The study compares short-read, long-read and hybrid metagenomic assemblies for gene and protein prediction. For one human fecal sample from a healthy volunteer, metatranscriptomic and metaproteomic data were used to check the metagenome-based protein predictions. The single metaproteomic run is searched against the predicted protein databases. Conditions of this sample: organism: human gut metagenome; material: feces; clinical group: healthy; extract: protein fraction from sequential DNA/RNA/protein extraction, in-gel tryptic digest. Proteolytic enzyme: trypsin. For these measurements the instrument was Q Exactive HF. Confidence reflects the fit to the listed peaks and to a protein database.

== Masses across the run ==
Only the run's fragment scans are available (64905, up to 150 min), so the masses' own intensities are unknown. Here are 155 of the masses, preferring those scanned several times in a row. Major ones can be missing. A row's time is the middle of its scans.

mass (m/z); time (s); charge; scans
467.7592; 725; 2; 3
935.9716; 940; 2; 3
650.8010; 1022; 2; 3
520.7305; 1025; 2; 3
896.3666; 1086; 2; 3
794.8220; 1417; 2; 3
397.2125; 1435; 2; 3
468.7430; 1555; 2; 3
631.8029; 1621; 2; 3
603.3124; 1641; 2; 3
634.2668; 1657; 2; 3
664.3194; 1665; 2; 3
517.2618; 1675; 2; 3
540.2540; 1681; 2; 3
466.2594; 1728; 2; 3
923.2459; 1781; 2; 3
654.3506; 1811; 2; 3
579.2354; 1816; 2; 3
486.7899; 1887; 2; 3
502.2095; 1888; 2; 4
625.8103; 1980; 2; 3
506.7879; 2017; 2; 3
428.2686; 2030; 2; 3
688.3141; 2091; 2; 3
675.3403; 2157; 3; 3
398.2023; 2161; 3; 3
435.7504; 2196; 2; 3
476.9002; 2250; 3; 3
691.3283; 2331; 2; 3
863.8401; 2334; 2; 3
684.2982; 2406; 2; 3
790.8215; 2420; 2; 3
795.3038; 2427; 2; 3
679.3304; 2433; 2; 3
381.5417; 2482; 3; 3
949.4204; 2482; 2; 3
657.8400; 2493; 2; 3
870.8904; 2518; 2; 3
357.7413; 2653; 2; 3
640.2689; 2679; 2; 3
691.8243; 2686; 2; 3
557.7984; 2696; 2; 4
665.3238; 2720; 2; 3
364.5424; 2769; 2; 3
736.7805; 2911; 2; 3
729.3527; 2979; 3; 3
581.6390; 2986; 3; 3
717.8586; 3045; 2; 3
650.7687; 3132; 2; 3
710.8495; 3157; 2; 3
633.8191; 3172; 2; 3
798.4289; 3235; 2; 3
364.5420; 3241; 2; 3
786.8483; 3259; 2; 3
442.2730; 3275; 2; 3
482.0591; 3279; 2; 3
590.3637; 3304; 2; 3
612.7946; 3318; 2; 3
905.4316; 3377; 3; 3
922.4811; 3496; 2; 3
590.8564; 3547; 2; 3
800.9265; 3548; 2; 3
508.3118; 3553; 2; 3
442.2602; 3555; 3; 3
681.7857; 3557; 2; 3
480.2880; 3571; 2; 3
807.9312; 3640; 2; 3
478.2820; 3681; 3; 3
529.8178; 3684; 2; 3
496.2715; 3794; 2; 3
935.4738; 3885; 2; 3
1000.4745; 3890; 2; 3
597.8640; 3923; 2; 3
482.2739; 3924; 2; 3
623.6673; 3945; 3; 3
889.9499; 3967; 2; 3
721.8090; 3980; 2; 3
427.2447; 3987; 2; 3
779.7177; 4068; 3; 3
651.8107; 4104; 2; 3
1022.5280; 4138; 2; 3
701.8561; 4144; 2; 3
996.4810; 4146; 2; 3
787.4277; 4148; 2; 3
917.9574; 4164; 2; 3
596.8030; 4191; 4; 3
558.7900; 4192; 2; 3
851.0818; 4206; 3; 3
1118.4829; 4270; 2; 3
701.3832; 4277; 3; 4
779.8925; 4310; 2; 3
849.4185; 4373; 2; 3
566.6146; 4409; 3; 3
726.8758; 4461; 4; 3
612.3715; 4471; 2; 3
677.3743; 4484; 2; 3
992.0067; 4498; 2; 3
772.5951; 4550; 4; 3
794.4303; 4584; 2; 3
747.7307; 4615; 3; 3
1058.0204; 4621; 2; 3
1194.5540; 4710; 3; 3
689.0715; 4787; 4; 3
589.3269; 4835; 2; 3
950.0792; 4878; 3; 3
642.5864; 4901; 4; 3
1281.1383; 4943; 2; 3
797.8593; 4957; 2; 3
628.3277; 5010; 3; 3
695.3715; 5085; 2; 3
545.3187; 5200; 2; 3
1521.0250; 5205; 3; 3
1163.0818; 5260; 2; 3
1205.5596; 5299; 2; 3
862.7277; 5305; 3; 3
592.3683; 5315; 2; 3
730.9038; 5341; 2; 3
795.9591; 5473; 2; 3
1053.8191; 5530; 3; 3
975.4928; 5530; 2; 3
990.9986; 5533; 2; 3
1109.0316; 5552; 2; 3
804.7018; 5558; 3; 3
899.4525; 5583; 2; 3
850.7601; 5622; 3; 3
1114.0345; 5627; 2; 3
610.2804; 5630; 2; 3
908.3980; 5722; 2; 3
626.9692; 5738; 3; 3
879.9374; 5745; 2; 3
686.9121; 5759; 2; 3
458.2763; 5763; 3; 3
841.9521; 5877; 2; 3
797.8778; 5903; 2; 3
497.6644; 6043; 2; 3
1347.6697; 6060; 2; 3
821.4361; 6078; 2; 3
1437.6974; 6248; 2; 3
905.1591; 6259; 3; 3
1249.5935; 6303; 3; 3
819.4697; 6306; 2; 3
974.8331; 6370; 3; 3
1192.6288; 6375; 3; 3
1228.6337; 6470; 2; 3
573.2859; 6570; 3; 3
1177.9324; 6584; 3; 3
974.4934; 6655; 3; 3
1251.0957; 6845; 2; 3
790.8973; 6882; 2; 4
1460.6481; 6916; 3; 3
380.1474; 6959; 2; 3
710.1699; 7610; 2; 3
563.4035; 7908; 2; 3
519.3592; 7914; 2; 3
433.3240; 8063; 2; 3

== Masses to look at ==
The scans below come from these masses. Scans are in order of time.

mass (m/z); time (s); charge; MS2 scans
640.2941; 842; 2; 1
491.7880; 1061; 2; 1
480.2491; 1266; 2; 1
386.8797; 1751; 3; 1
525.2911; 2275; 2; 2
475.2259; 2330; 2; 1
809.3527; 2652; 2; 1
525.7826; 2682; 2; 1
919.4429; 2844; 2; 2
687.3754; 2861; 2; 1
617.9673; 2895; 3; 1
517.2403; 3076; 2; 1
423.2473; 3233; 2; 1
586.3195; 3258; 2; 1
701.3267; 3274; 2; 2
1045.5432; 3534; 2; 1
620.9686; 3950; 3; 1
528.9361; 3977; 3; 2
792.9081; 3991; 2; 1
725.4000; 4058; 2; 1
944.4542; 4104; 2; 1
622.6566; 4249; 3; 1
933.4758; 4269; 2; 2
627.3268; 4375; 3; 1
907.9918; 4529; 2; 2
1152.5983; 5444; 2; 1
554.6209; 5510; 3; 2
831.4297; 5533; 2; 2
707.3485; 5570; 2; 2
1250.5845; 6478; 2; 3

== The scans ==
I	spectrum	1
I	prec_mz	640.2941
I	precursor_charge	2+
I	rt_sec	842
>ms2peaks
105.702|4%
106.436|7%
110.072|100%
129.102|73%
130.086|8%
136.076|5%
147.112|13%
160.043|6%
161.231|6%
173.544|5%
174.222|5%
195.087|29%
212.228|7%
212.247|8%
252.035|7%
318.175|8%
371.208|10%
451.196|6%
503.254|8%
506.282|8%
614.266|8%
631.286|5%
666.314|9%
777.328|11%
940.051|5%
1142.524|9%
Assignments: 147.112 = y1; 318.175 = y3; 503.254 = y5; 666.314 = y6; 1142.524 = y11; 195.087 = b2; 451.196 = b5; 614.266 = b6; 777.328 = b7; 129.102 = y1-18; 130.086 = y1-17; 631.286 = precursor-18^2+; 110.072 = immonium H; 136.076 = immonium Y
Leading candidate: HGANAYYGQGNK [99%]

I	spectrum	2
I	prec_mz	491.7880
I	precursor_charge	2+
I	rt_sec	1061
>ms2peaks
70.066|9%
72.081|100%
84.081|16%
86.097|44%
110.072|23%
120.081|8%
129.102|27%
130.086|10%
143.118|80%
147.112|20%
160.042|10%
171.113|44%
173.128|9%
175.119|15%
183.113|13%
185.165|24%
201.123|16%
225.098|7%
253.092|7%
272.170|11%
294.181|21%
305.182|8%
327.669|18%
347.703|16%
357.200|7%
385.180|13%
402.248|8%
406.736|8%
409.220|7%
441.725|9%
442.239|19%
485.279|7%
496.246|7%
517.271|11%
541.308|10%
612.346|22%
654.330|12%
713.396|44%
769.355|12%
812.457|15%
Assignments: 147.112 = y1; 305.182 = y3; 442.239 = y4; 541.308 = y5; 612.346 = y6; 713.396 = y7; 357.200 = y7^2+; 812.457 = y8; 406.736 = y8^2+; 171.113 = b2; 129.102 = y1-18; 130.086 = y1-17; 201.123 = y2-17; 143.118 = a2; 225.098 = internal-HS; 409.220 = internal-TAVH; 72.081 = immonium V; 84.081 = immonium K-17; 86.097 = immonium L/I; 110.072 = immonium H
Leading candidate: GIVTAVHSAK [99%]
Looks chimeric with: VLDHDINR (2+, m/z 491.26): 175.119 = y1; 402.248 = y3; 517.271 = y4; 654.330 = y5; 769.355 = y6

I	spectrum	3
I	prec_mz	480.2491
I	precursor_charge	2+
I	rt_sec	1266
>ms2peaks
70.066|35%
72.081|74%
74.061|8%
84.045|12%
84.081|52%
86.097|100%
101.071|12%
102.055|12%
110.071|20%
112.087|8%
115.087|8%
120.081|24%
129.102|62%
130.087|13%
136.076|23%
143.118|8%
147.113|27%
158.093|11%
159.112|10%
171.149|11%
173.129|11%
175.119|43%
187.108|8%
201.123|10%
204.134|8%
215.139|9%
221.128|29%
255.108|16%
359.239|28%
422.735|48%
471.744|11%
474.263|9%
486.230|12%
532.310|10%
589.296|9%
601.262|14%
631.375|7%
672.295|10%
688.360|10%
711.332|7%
Assignments: 175.119 = y1; 359.239 = y3; 474.263 = y4; 589.296 = y5; 688.360 = y6; 422.735 = y7^2+; 486.230 = b4; 601.262 = b5; 672.295 = b6; 158.093 = y1-17; 255.108 = b2-17; 72.081 = immonium V; 86.097 = immonium L/I; 112.087 = immonium R-17
Leading candidate: DRVDDALR [99%]

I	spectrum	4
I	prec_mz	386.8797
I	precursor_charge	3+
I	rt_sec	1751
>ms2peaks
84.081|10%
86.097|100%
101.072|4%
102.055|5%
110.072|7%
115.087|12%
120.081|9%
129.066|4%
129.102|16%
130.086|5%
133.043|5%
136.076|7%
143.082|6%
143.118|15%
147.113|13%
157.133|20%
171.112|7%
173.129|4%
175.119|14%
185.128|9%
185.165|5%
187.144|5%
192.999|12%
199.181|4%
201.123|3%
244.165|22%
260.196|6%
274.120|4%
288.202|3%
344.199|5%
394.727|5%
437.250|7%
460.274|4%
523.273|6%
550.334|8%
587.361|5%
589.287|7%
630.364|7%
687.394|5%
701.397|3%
Assignments: 175.119 = y1; 437.250 = y3; 550.334 = y4; 687.394 = y5; 344.199 = y5^2+; 394.727 = y6^2+; 523.273 = y9^2+; 171.112 = b2; 143.118 = a2; 101.072 = internal-GA-28; 129.066 = internal-GA; 86.097 = immonium L/I; 102.055 = immonium E; 110.072 = immonium H; 136.076 = immonium Y
Leading candidate: LGAETHIVYR [99%]

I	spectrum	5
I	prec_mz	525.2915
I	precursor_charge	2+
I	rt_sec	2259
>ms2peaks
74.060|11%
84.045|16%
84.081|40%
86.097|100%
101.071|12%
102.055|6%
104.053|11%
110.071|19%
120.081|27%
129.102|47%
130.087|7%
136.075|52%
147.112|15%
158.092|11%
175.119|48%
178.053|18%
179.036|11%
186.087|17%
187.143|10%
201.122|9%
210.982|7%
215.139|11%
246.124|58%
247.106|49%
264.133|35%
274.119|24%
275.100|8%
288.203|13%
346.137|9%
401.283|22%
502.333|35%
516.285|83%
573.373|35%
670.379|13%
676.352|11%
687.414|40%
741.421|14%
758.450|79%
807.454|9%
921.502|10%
Assignments: 175.119 = y1; 288.203 = y2; 401.283 = y3; 502.333 = y4; 573.373 = y5; 687.414 = y6; 758.450 = y7; 158.092 = y1-17; 741.421 = y7-17; 274.119 = b2-18; 275.100 = b2-17; 346.137 = b3-17; 101.071 = a1; 264.133 = a2; 516.285 = precursor-18^2+; 186.087 = internal-AN; 187.143 = internal-TL-28; 215.139 = internal-TL; 74.060 = immonium T; 84.045 = immonium Q-17; 86.097 = immonium L/I; 136.075 = immonium Y
Leading candidate: QYANATLLR [99%]

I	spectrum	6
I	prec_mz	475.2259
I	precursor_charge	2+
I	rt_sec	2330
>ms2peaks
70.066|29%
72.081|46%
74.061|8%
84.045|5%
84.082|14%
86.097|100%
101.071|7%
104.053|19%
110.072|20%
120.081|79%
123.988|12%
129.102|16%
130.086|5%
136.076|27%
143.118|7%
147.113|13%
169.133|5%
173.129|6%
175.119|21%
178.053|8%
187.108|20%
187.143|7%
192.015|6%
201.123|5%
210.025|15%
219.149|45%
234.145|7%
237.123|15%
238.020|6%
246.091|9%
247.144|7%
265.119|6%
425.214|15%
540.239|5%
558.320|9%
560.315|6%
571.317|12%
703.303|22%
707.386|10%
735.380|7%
Assignments: 175.119 = y1; 425.214 = y3; 540.239 = y4; 703.303 = y5; 247.144 = b2; 219.149 = a2; 72.081 = immonium V; 120.081 = immonium F; 136.076 = immonium Y
Leading candidate: FVYDSYR [98%]

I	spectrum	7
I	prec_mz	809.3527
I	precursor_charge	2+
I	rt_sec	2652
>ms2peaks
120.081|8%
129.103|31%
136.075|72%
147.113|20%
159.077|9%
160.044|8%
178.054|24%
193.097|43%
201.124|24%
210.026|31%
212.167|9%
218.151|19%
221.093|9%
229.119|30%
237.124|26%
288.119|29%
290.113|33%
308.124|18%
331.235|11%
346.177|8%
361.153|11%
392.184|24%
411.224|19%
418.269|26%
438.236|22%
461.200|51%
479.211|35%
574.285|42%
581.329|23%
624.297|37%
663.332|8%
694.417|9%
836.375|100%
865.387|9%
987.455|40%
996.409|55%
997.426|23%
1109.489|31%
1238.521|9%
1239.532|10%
Assignments: 147.113 = y1; 438.236 = y4; 624.297 = y6; 836.375 = y8; 996.409 = y9; 1109.489 = y10; 1238.521 = y11; 221.093 = b2; 308.124 = b3; 129.103 = y1-18; 290.113 = b3-18; 361.153 = b4-18; 193.097 = a2; 159.077 = internal-SA; 288.119 = internal-SAE; 136.075 = immonium Y; 1239.532 = y11 13C
Leading candidate: GYSAELC(cam)PDGEAGYK via the M+1 peak [99%]

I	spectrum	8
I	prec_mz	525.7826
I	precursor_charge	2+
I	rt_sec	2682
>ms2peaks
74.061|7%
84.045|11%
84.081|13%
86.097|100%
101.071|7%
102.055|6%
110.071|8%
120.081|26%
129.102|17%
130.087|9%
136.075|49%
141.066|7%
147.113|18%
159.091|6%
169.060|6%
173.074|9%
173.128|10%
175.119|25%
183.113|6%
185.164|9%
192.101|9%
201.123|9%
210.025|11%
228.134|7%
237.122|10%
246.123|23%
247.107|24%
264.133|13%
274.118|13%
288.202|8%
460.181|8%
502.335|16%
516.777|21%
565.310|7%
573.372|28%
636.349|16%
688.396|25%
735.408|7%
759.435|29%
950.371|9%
Against scan 5, the neutral mass is about 0.98 Da heavier. Recurring here: that scan's y1, y2, y4 and y5. Moved by the same mass: scan 5's y6 to 688.396, y7 to 759.435.
Assignments: 175.119 = y1; 288.202 = y2; 502.335 = y4; 573.372 = y5; 688.396 = y6; 759.435 = y7; 274.118 = b2-18; 460.181 = b4-18; 101.071 = a1; 264.133 = a2; 516.777 = precursor-18^2+; 74.061 = immonium T; 84.045 = immonium Q-17; 86.097 = immonium L/I; 136.075 = immonium Y
Leading candidate: QYAN(deam)ATLLR [99%]

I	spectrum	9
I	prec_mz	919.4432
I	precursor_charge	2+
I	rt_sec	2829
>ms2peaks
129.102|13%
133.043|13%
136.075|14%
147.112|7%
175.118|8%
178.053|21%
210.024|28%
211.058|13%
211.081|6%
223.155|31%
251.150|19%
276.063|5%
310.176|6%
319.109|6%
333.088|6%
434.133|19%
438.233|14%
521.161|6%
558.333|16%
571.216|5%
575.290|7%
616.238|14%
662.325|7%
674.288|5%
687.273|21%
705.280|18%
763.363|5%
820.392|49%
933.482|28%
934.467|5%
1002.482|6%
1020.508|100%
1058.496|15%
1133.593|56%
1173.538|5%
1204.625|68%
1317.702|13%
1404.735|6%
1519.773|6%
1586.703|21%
Assignments: 147.112 = y1; 310.176 = y2; 438.233 = y4; 575.290 = y5; 662.325 = y6; 763.363 = y7; 820.392 = y8; 933.482 = y9; 1020.508 = y10; 1133.593 = y11; 1204.625 = y12; 1317.702 = y13; 1404.735 = y14; 1519.773 = y15; 319.109 = b3; 434.133 = b4; 521.161 = b5; 705.280 = b7; 129.102 = y1-18; 1002.482 = y10-18; 616.238 = b6-18; 687.273 = b7-18; 276.063 = internal-C(cam)D; 133.043 = immonium C(cam); 136.075 = immonium Y
Leading candidate: TGC(cam)DSLAISIGTSHGAYK [99%]

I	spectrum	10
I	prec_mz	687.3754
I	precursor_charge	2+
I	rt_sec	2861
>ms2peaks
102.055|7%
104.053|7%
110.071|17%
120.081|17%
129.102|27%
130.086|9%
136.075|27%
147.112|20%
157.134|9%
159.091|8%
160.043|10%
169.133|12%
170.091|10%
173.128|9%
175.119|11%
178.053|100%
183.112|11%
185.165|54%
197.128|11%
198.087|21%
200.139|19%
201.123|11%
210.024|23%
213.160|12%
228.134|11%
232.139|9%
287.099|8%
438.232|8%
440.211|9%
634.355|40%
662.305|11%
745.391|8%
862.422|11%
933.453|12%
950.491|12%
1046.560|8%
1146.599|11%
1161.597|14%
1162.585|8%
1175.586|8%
Assignments: 147.112 = y1; 438.232 = y4; 634.355 = y6; 1046.560 = y10; 1161.597 = y11; 213.160 = b2; 129.102 = y1-18; 130.086 = y1-17; 745.391 = y7-17; 185.165 = a2; 228.134 = internal-VAG; 287.099 = internal-DGN; 136.075 = immonium Y
Leading candidate: LVDGNLQPVAGYK [90%]

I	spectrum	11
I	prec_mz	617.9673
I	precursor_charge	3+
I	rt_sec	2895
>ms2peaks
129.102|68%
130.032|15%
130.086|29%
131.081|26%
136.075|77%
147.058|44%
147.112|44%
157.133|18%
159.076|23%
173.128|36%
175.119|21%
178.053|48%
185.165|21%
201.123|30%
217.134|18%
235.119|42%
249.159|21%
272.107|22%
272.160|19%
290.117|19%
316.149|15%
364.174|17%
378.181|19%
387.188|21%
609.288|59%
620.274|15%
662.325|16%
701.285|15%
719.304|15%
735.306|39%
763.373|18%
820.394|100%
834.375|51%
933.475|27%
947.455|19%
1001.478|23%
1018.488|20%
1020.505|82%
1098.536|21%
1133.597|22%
Assignments: 147.112 = y1; 662.325 = y6; 763.373 = y7; 820.394 = y8; 933.475 = y9; 1020.505 = y10; 1133.597 = y11; 159.076 = b2; 719.304 = b7; 129.102 = y1-18; 130.086 = y1-17; 701.285 = b7-18; 131.081 = a2; 272.160 = internal-SLA; 316.149 = internal-DSL; 387.188 = internal-DSLA; 136.075 = immonium Y
Leading candidate: TGC(pam)DSLAISIGTSHGAYK [35%]

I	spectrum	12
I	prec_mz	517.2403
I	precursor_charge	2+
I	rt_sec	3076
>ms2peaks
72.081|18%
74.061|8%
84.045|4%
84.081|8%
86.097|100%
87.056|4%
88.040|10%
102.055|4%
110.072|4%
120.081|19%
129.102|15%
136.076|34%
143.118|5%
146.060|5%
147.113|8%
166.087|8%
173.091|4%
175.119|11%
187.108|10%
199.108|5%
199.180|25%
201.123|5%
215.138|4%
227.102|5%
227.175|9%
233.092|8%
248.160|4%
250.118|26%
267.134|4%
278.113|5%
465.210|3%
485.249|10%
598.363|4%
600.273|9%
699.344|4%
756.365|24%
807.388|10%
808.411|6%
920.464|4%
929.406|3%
Assignments: 175.119 = y1; 485.249 = y3; 600.273 = y4; 699.344 = y5; 756.365 = y6; 278.113 = b2; 87.056 = a1; 250.118 = a2; 72.081 = immonium V; 88.040 = immonium D; 120.081 = immonium F; 136.076 = immonium Y
Leading candidate: NYGVDYFR [99%]

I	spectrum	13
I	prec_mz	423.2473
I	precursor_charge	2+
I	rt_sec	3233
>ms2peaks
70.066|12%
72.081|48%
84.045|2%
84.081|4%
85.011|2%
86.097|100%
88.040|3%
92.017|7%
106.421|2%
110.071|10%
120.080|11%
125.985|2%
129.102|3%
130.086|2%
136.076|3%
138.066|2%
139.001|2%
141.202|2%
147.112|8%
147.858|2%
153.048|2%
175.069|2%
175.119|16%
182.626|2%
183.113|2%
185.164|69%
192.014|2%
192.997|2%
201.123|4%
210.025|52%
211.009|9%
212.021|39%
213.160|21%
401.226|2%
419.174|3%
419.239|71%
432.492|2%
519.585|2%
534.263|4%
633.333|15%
Assignments: 175.119 = y1; 419.239 = y3; 534.263 = y4; 633.333 = y5; 213.160 = b2; 401.226 = y3-18; 185.164 = a2; 70.066 = immonium P; 72.081 = immonium V; 86.097 = immonium L/I; 88.040 = immonium D; 120.080 = immonium F
Leading candidate: VIVDPFR [50%]

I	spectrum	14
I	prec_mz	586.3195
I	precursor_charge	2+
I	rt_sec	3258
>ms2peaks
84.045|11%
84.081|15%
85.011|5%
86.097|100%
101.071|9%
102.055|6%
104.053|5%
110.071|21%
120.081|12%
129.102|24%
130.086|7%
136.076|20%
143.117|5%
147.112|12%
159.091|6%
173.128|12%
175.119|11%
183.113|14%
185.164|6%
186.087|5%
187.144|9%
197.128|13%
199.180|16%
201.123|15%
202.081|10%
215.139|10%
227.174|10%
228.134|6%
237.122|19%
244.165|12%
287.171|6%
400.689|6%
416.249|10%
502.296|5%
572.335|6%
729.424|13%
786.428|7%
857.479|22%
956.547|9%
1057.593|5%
Assignments: 147.112 = y1; 244.165 = y2; 572.335 = y6; 786.428 = y8; 857.479 = y9; 202.081 = b3; 129.102 = y1-18; 130.086 = y1-17; 228.134 = internal-GGL; 84.081 = immonium K-17; 86.097 = immonium L/I
Leading candidate: SGGLADVAGSLPK [99%]

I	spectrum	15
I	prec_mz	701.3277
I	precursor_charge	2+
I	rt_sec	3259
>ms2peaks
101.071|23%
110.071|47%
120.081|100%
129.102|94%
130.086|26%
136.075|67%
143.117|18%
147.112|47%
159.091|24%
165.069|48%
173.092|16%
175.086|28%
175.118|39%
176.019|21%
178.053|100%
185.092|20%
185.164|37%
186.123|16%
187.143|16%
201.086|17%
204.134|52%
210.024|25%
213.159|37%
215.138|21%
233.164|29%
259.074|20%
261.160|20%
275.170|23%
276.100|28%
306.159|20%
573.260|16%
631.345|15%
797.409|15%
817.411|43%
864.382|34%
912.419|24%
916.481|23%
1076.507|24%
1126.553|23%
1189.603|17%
Assignments: 175.118 = y1; 573.260 = y5; 864.382 = y8; 261.160 = b2; 233.164 = a2; 120.081 = immonium F; 136.075 = immonium Y
Leading candidate: LFNYYGAPDADR [90%]

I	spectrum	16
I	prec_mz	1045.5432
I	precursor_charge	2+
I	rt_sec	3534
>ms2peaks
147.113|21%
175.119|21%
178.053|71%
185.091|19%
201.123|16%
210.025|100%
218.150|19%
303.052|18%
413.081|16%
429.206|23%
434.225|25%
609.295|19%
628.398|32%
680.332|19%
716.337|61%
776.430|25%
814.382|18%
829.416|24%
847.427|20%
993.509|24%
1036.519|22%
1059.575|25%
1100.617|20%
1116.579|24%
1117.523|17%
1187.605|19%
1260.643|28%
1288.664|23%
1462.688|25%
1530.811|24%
Assignments: 147.113 = y1; 218.150 = y2; 628.398 = y6; 1100.617 = y11; 1260.643 = y12; 429.206 = b4; 716.337 = b7; 829.416 = b8; 201.123 = y2-17; 814.382 = b16-18^2+; 1036.519 = precursor-17^2+
Leading candidate: KANDMGVIC(cam)GVTTNPSLIAK via the M+1 peak [90%]

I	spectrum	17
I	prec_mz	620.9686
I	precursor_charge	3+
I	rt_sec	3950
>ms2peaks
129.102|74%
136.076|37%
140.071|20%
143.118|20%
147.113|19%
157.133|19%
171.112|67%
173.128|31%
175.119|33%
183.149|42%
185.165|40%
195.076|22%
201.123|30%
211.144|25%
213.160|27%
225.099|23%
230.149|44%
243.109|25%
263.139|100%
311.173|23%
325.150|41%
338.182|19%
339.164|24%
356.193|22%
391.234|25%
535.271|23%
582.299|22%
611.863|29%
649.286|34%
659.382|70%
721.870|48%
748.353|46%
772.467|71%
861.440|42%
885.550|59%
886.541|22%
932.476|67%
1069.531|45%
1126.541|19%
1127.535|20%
Assignments: 175.119 = y1; 649.286 = y4; 325.150 = y4^2+; 748.353 = y5; 861.440 = y6; 932.476 = y7; 1069.531 = y8; 535.271 = y8^2+; 721.870 = y11^2+; 582.299 = internal-PIYHA; 136.076 = immonium Y
Leading candidate: ETGEPIYHAIVWQC(cam)R via the M+2 peak [99%]

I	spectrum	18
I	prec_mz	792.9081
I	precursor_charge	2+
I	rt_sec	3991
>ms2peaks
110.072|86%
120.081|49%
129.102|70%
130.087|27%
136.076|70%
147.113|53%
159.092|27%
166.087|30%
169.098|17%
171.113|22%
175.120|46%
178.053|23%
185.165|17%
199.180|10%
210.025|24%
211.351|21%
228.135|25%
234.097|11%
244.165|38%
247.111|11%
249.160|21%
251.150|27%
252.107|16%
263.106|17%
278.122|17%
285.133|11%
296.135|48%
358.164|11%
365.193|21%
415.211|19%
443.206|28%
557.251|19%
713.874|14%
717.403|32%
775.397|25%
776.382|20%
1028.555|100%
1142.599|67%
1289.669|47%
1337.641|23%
Assignments: 175.120 = y1; 717.403 = y6; 1028.555 = y9; 1142.599 = y10; 1289.669 = y11; 713.874 = y12^2+; 296.135 = b3; 443.206 = b4; 557.251 = b5; 278.122 = b3-18; 415.211 = a4; 171.113 = internal-AV; 285.133 = internal-HF; 110.072 = immonium H; 120.081 = immonium F
Leading candidate: GTHFNPVDLVC(cam)AVR [90%]

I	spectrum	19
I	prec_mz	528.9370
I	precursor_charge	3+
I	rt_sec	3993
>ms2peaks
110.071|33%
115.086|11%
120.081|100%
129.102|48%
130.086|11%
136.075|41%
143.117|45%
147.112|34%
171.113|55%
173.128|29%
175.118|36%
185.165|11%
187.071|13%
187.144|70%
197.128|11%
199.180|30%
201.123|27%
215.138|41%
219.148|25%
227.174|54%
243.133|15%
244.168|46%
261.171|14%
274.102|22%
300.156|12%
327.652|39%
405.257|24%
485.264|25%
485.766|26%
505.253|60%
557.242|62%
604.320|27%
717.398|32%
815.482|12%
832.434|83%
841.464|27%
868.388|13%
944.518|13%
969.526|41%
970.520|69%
Same neutral mass as scan 18, at another charge and at about the same time. Shared peaks include that scan's b5, y1 and y6.
Assignments: 175.118 = y1; 505.253 = y4; 604.320 = y5; 717.398 = y6; 832.434 = y7; 557.242 = b5; 327.652 = b6^2+; 868.388 = b8; 110.071 = immonium H; 120.081 = immonium F
Leading candidate: GTHFNPVDLVC(cam)AVR [99%]

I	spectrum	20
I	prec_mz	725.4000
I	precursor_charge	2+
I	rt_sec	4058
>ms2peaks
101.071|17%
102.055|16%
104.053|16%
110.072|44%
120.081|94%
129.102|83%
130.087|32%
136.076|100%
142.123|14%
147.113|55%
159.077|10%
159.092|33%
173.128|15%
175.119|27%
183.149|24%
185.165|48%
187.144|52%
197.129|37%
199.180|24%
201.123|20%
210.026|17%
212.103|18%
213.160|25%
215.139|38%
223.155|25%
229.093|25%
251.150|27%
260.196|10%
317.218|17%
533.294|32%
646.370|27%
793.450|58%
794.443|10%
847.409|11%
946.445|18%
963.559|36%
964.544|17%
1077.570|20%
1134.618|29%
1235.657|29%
Assignments: 147.113 = y1; 260.196 = y2; 317.218 = y3; 533.294 = y5; 646.370 = y6; 793.450 = y7; 963.559 = y9; 1134.618 = y11; 1235.657 = y12; 215.139 = b2; 129.102 = y1-18; 130.087 = y1-17; 197.129 = b2-18; 187.144 = a2; 159.077 = internal-TG; 173.128 = internal-LS-28; 201.123 = internal-LS; 229.093 = internal-GNG; 102.055 = immonium E; 120.081 = immonium F
Leading candidate: LTTGNGLFLSEGLK [99%]

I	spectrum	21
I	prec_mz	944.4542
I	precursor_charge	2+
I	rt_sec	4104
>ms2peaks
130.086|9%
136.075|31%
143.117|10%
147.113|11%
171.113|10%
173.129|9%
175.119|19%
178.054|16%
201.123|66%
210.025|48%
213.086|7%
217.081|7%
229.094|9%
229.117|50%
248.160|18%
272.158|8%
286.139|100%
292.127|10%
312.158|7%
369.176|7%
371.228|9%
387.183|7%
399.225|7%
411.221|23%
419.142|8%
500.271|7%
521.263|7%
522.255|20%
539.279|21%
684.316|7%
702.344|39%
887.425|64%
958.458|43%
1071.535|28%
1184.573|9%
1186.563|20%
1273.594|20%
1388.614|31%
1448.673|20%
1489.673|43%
Assignments: 147.113 = y1; 248.160 = y2; 411.221 = y3; 539.279 = y4; 887.425 = y7; 958.458 = y8; 1071.535 = y9; 1273.594 = y11; 1388.614 = y12; 1489.673 = y13; 229.117 = b2; 286.139 = b3; 399.225 = b4; 500.271 = b5; 1186.563 = b12; 130.086 = y1-17; 521.263 = y4-18; 522.255 = y4-17; 684.316 = b7-18; 201.123 = a2; 371.228 = a4; 143.117 = internal-IG-28; 171.113 = internal-IG; 217.081 = internal-TD; 272.158 = internal-GLT; 292.127 = internal-QY; 419.142 = internal-TDSD; 136.075 = immonium Y
Leading candidate: DIGLTDSDLAGQYQYTK [99%]

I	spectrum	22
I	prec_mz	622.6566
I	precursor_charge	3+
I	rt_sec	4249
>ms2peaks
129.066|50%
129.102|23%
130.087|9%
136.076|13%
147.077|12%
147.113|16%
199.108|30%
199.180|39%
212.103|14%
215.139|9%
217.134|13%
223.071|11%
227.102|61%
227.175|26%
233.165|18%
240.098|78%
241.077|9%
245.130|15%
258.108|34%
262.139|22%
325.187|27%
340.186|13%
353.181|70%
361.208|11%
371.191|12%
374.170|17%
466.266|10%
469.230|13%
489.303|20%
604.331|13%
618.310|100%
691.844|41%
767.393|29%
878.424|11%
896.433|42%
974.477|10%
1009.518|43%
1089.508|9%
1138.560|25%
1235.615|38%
Assignments: 147.113 = y1; 262.139 = y2; 361.208 = y3; 489.303 = y4; 604.331 = y5; 767.393 = y6; 896.433 = y7; 1009.518 = y8; 1138.560 = y9; 1235.615 = y10; 618.310 = y10^2+; 691.844 = y11^2+; 258.108 = b2; 371.191 = b3; 129.102 = y1-18; 130.087 = y1-17; 878.424 = y7-18; 240.098 = b2-18; 353.181 = b3-18; 466.266 = b4-18; 199.108 = internal-PE-28; 199.180 = internal-II-28; 217.134 = internal-FP-28; 227.102 = internal-PE; 227.175 = internal-II; 245.130 = internal-FP; 340.186 = internal-PEI; 374.170 = internal-FPE; 469.230 = internal-PEIE; 136.076 = immonium Y
Leading candidate: EQIIFPEIEYDKVDK [50%]; alternatively EQLIFPEIEYDKVDK [50%]

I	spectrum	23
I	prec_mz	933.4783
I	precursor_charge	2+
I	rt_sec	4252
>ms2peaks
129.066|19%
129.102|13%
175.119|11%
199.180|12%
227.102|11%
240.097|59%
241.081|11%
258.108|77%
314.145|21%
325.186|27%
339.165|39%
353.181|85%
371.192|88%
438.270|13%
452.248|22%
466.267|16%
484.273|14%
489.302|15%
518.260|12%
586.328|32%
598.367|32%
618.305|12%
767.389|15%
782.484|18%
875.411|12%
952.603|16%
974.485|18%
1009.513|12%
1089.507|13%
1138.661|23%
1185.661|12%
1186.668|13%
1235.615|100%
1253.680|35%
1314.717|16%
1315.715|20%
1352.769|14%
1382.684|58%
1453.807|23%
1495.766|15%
Assignments: 489.302 = y4; 767.389 = y6; 1009.513 = y8; 1235.615 = y10; 618.305 = y10^2+; 1382.684 = y11; 1495.766 = y12; 258.108 = b2; 371.192 = b3; 484.273 = b4; 129.102 = y1-18; 240.097 = b2-18; 241.081 = b2-17; 353.181 = b3-18; 466.267 = b4-18; 227.102 = internal-PE
Leading candidate: EQIIFPEIEYDKVDK [50%]; alternatively EQLIFPEIEYDKVDK [50%]

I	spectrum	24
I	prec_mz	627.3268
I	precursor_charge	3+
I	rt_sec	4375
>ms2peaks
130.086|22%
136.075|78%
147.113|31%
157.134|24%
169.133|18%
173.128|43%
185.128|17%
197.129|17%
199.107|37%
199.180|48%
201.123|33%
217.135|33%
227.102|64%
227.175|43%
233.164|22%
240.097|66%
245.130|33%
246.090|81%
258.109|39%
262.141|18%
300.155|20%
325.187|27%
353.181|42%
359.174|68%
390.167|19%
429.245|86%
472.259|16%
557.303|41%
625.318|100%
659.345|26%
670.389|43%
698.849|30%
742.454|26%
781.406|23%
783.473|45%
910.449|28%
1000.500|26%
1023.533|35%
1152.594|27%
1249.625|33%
Assignments: 147.113 = y1; 262.141 = y2; 781.406 = y6; 910.449 = y7; 1023.533 = y8; 1249.625 = y10; 625.318 = y10^2+; 698.849 = y11^2+; 258.109 = b2; 130.086 = y1-17; 240.097 = b2-18; 353.181 = b3-18; 136.075 = immonium Y
Leading candidate: EQIIFPEIEYD(me)KVDK [45%]; alternatively EQLIFPEIEYDK(me)VDK [30%]; alternatively EQIIFPEIEYDKVD(me)K [5%]; alternatively EQIIFPEIEYDK(me)VDK [5%]

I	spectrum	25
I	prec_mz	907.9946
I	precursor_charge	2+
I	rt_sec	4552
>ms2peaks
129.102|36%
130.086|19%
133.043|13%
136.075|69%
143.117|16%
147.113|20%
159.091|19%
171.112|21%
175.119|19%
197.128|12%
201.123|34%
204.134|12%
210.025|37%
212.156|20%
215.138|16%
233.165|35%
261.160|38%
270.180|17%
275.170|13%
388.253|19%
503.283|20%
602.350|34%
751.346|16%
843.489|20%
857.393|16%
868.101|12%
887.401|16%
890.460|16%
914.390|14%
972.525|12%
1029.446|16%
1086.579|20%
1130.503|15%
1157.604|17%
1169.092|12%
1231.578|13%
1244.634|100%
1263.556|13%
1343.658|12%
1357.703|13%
Assignments: 147.113 = y1; 275.170 = y3; 388.253 = y4; 503.283 = y5; 602.350 = y6; 843.489 = y8; 972.525 = y9; 1086.579 = y10; 1157.604 = y11; 1244.634 = y12; 171.112 = b2; 270.180 = b3; 129.102 = y1-18; 130.086 = y1-17; 201.123 = y2-17; 143.117 = a2
Leading candidate: GIVTSISANEIQVDIGAK [99%]

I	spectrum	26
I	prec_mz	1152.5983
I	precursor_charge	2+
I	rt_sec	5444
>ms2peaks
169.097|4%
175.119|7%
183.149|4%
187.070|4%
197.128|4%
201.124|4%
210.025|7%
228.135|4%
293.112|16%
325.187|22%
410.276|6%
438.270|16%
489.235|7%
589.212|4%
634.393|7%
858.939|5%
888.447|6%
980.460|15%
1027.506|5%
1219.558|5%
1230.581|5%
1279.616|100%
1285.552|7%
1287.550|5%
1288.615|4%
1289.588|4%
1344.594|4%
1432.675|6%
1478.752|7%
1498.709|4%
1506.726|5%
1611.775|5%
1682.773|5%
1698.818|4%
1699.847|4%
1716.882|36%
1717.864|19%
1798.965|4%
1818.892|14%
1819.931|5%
Assignments: 175.119 = y1; 980.460 = y8; 1279.616 = y11; 1506.726 = y13; 1716.882 = y15; 858.939 = y15^2+; 293.112 = b2; 489.235 = b4; 1699.847 = y15-17; 197.128 = internal-VP; 201.124 = internal-IS; 228.135 = internal-LN; 325.187 = internal-PLN; 438.270 = internal-PLNI; 634.393 = internal-PVPLNI
Leading candidate: YEVPVPLNIPTTPISTYEDR [90%]

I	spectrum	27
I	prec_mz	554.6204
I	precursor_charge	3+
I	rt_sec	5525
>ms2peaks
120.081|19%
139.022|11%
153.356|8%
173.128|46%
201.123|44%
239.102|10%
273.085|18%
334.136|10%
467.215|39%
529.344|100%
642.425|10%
Assignments: 529.344 = y5; 642.425 = y6; 201.123 = b2; 173.128 = a2; 120.081 = immonium F
Leading candidate: SLDFAEAGDNIGALLR [60%]

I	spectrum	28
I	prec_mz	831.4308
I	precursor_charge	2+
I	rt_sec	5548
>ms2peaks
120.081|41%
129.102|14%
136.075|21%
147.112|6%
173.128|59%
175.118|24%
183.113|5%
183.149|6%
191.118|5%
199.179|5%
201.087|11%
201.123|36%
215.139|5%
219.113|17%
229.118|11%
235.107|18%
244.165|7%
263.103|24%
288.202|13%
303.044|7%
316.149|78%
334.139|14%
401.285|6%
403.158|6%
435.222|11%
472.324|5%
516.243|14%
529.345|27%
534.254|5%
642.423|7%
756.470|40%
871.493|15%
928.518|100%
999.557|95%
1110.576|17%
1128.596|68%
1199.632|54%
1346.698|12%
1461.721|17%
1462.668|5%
Assignments: 175.118 = y1; 288.202 = y2; 401.285 = y3; 472.324 = y4; 529.345 = y5; 642.423 = y6; 756.470 = y7; 871.493 = y8; 928.518 = y9; 999.557 = y10; 1128.596 = y11; 1199.632 = y12; 1346.698 = y13; 1461.721 = y14; 201.123 = b2; 316.149 = b3; 534.254 = b5; 1110.576 = y11-18; 183.113 = b2-18; 516.243 = b5-18; 173.128 = a2; 191.118 = internal-FA-28; 201.087 = internal-AE; 219.113 = internal-FA; 229.118 = internal-LD; 235.107 = internal-DF-28; 263.103 = internal-DF; 334.139 = internal-DFA; 120.081 = immonium F
Leading candidate: SLDFAEAGDNIGALLR [99%]

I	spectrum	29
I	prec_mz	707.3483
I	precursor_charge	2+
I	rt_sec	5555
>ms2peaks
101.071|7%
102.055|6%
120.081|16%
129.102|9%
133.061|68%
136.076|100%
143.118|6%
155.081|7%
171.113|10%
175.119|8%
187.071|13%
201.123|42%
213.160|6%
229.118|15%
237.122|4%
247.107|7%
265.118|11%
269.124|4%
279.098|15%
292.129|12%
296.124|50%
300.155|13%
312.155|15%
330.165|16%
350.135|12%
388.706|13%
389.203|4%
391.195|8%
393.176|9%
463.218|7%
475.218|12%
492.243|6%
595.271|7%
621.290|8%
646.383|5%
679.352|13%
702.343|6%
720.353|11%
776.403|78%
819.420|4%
Assignments: 133.061 = y1; 296.124 = y2; 595.271 = y5; 229.118 = b2; 330.165 = b3; 621.290 = b5; 720.353 = b6; 819.420 = b7; 279.098 = y2-17; 312.155 = b3-18; 475.218 = b4-18; 702.343 = b6-18; 201.123 = a2; 143.118 = internal-LG-28; 171.113 = internal-LG; 187.071 = internal-GE; 213.160 = internal-VL; 237.122 = internal-TY-28; 247.107 = internal-TY-18; 265.118 = internal-TY; 292.129 = internal-YQ; 300.155 = internal-LGE; 350.135 = internal-GEY; 391.195 = internal-YQV; 393.176 = internal-TYQ; 463.218 = internal-LGEY; 492.243 = internal-TYQV; 101.071 = immonium Q; 102.055 = immonium E; 136.076 = immonium Y
Leading candidate: DLTYQVVLGEYN [99%]

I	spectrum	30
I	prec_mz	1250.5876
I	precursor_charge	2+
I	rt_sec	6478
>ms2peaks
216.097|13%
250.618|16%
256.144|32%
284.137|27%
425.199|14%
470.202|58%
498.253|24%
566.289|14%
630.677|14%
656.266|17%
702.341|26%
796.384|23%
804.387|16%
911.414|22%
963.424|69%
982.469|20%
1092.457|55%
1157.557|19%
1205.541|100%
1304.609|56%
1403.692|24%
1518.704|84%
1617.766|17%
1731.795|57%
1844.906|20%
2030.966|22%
Assignments: 498.253 = y4; 702.341 = y6; 963.424 = y8; 1092.457 = y9; 1205.541 = y10; 1304.609 = y11; 1403.692 = y12; 1518.704 = y13; 1617.766 = y14; 1731.795 = y15; 1844.906 = y16; 2030.966 = y18; 1157.557 = y20^2+; 470.202 = b4; 656.266 = b6; 982.469 = b9; 256.144 = internal-PW-28; 284.137 = internal-PW
Leading candidate: DAPWGELNVDVVLEC(cam)TGFYTSK [99%]

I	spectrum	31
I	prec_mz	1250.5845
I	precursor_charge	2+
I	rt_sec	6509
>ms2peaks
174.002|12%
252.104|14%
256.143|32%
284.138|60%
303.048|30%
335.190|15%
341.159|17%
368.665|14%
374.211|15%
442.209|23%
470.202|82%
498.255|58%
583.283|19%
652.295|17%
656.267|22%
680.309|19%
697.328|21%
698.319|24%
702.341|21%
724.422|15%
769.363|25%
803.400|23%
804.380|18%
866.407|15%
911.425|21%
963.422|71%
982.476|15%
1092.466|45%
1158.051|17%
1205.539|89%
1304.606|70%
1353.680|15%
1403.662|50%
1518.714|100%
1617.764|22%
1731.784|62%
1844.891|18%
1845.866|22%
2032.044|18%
Same precursor as scan 30. The peaks in common include scan 30's y8, y9, y10, y11, y12, y13, y14 and y16.
Assignments: 335.190 = y3; 498.255 = y4; 702.341 = y6; 803.400 = y7; 963.422 = y8; 1092.466 = y9; 1205.539 = y10; 1304.606 = y11; 1403.662 = y12; 1518.714 = y13; 1617.764 = y14; 866.407 = y15^2+; 1844.891 = y16; 470.202 = b4; 656.267 = b6; 769.363 = b7; 982.476 = b9; 442.209 = a4; 256.143 = internal-PW-28; 284.138 = internal-PW; 341.159 = internal-PWG; 583.283 = internal-PWGEL; 697.328 = internal-PWGELN
Leading candidate: DAPWGELNVDVVLEC(cam)TGFYTSK [99%]

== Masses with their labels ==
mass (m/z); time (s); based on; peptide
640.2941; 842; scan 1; HGANAYYGQGNK
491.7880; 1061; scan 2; GIVTAVHSAK
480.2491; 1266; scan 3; DRVDDALR
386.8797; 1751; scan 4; LGAETHIVYR
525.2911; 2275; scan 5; QYANATLLR
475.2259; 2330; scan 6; FVYDSYR
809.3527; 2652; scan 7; GYSAELC(cam)PDGEAGYK via the M+1 peak
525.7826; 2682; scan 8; QYAN(deam)ATLLR
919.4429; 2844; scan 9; TGC(cam)DSLAISIGTSHGAYK
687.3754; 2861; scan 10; LVDGNLQPVAGYK
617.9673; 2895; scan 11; TGC(pam)DSLAISIGTSHGAYK (only a guess)
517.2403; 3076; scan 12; NYGVDYFR
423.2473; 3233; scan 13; VIVDPFR (uncertain)
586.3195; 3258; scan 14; SGGLADVAGSLPK
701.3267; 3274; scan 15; LFNYYGAPDADR
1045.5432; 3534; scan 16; KANDMGVIC(cam)GVTTNPSLIAK via the M+1 peak
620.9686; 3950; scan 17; ETGEPIYHAIVWQC(cam)R via the M+2 peak
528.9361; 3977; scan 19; GTHFNPVDLVC(cam)AVR
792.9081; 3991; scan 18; GTHFNPVDLVC(cam)AVR
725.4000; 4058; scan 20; LTTGNGLFLSEGLK
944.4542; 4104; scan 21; DIGLTDSDLAGQYQYTK
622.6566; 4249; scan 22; EQIIFPEIEYDKVDK (I or L uncertain)
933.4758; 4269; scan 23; EQIIFPEIEYDKVDK (I or L uncertain)
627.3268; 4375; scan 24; EQIIFPEIEYD(me)KVDK (site uncertain)
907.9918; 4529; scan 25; GIVTSISANEIQVDIGAK
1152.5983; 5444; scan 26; YEVPVPLNIPTTPISTYEDR
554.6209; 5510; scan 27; SLDFAEAGDNIGALLR (uncertain)
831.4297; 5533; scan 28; SLDFAEAGDNIGALLR
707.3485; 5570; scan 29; DLTYQVVLGEYN
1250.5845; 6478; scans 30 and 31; DAPWGELNVDVVLEC(cam)TGFYTSK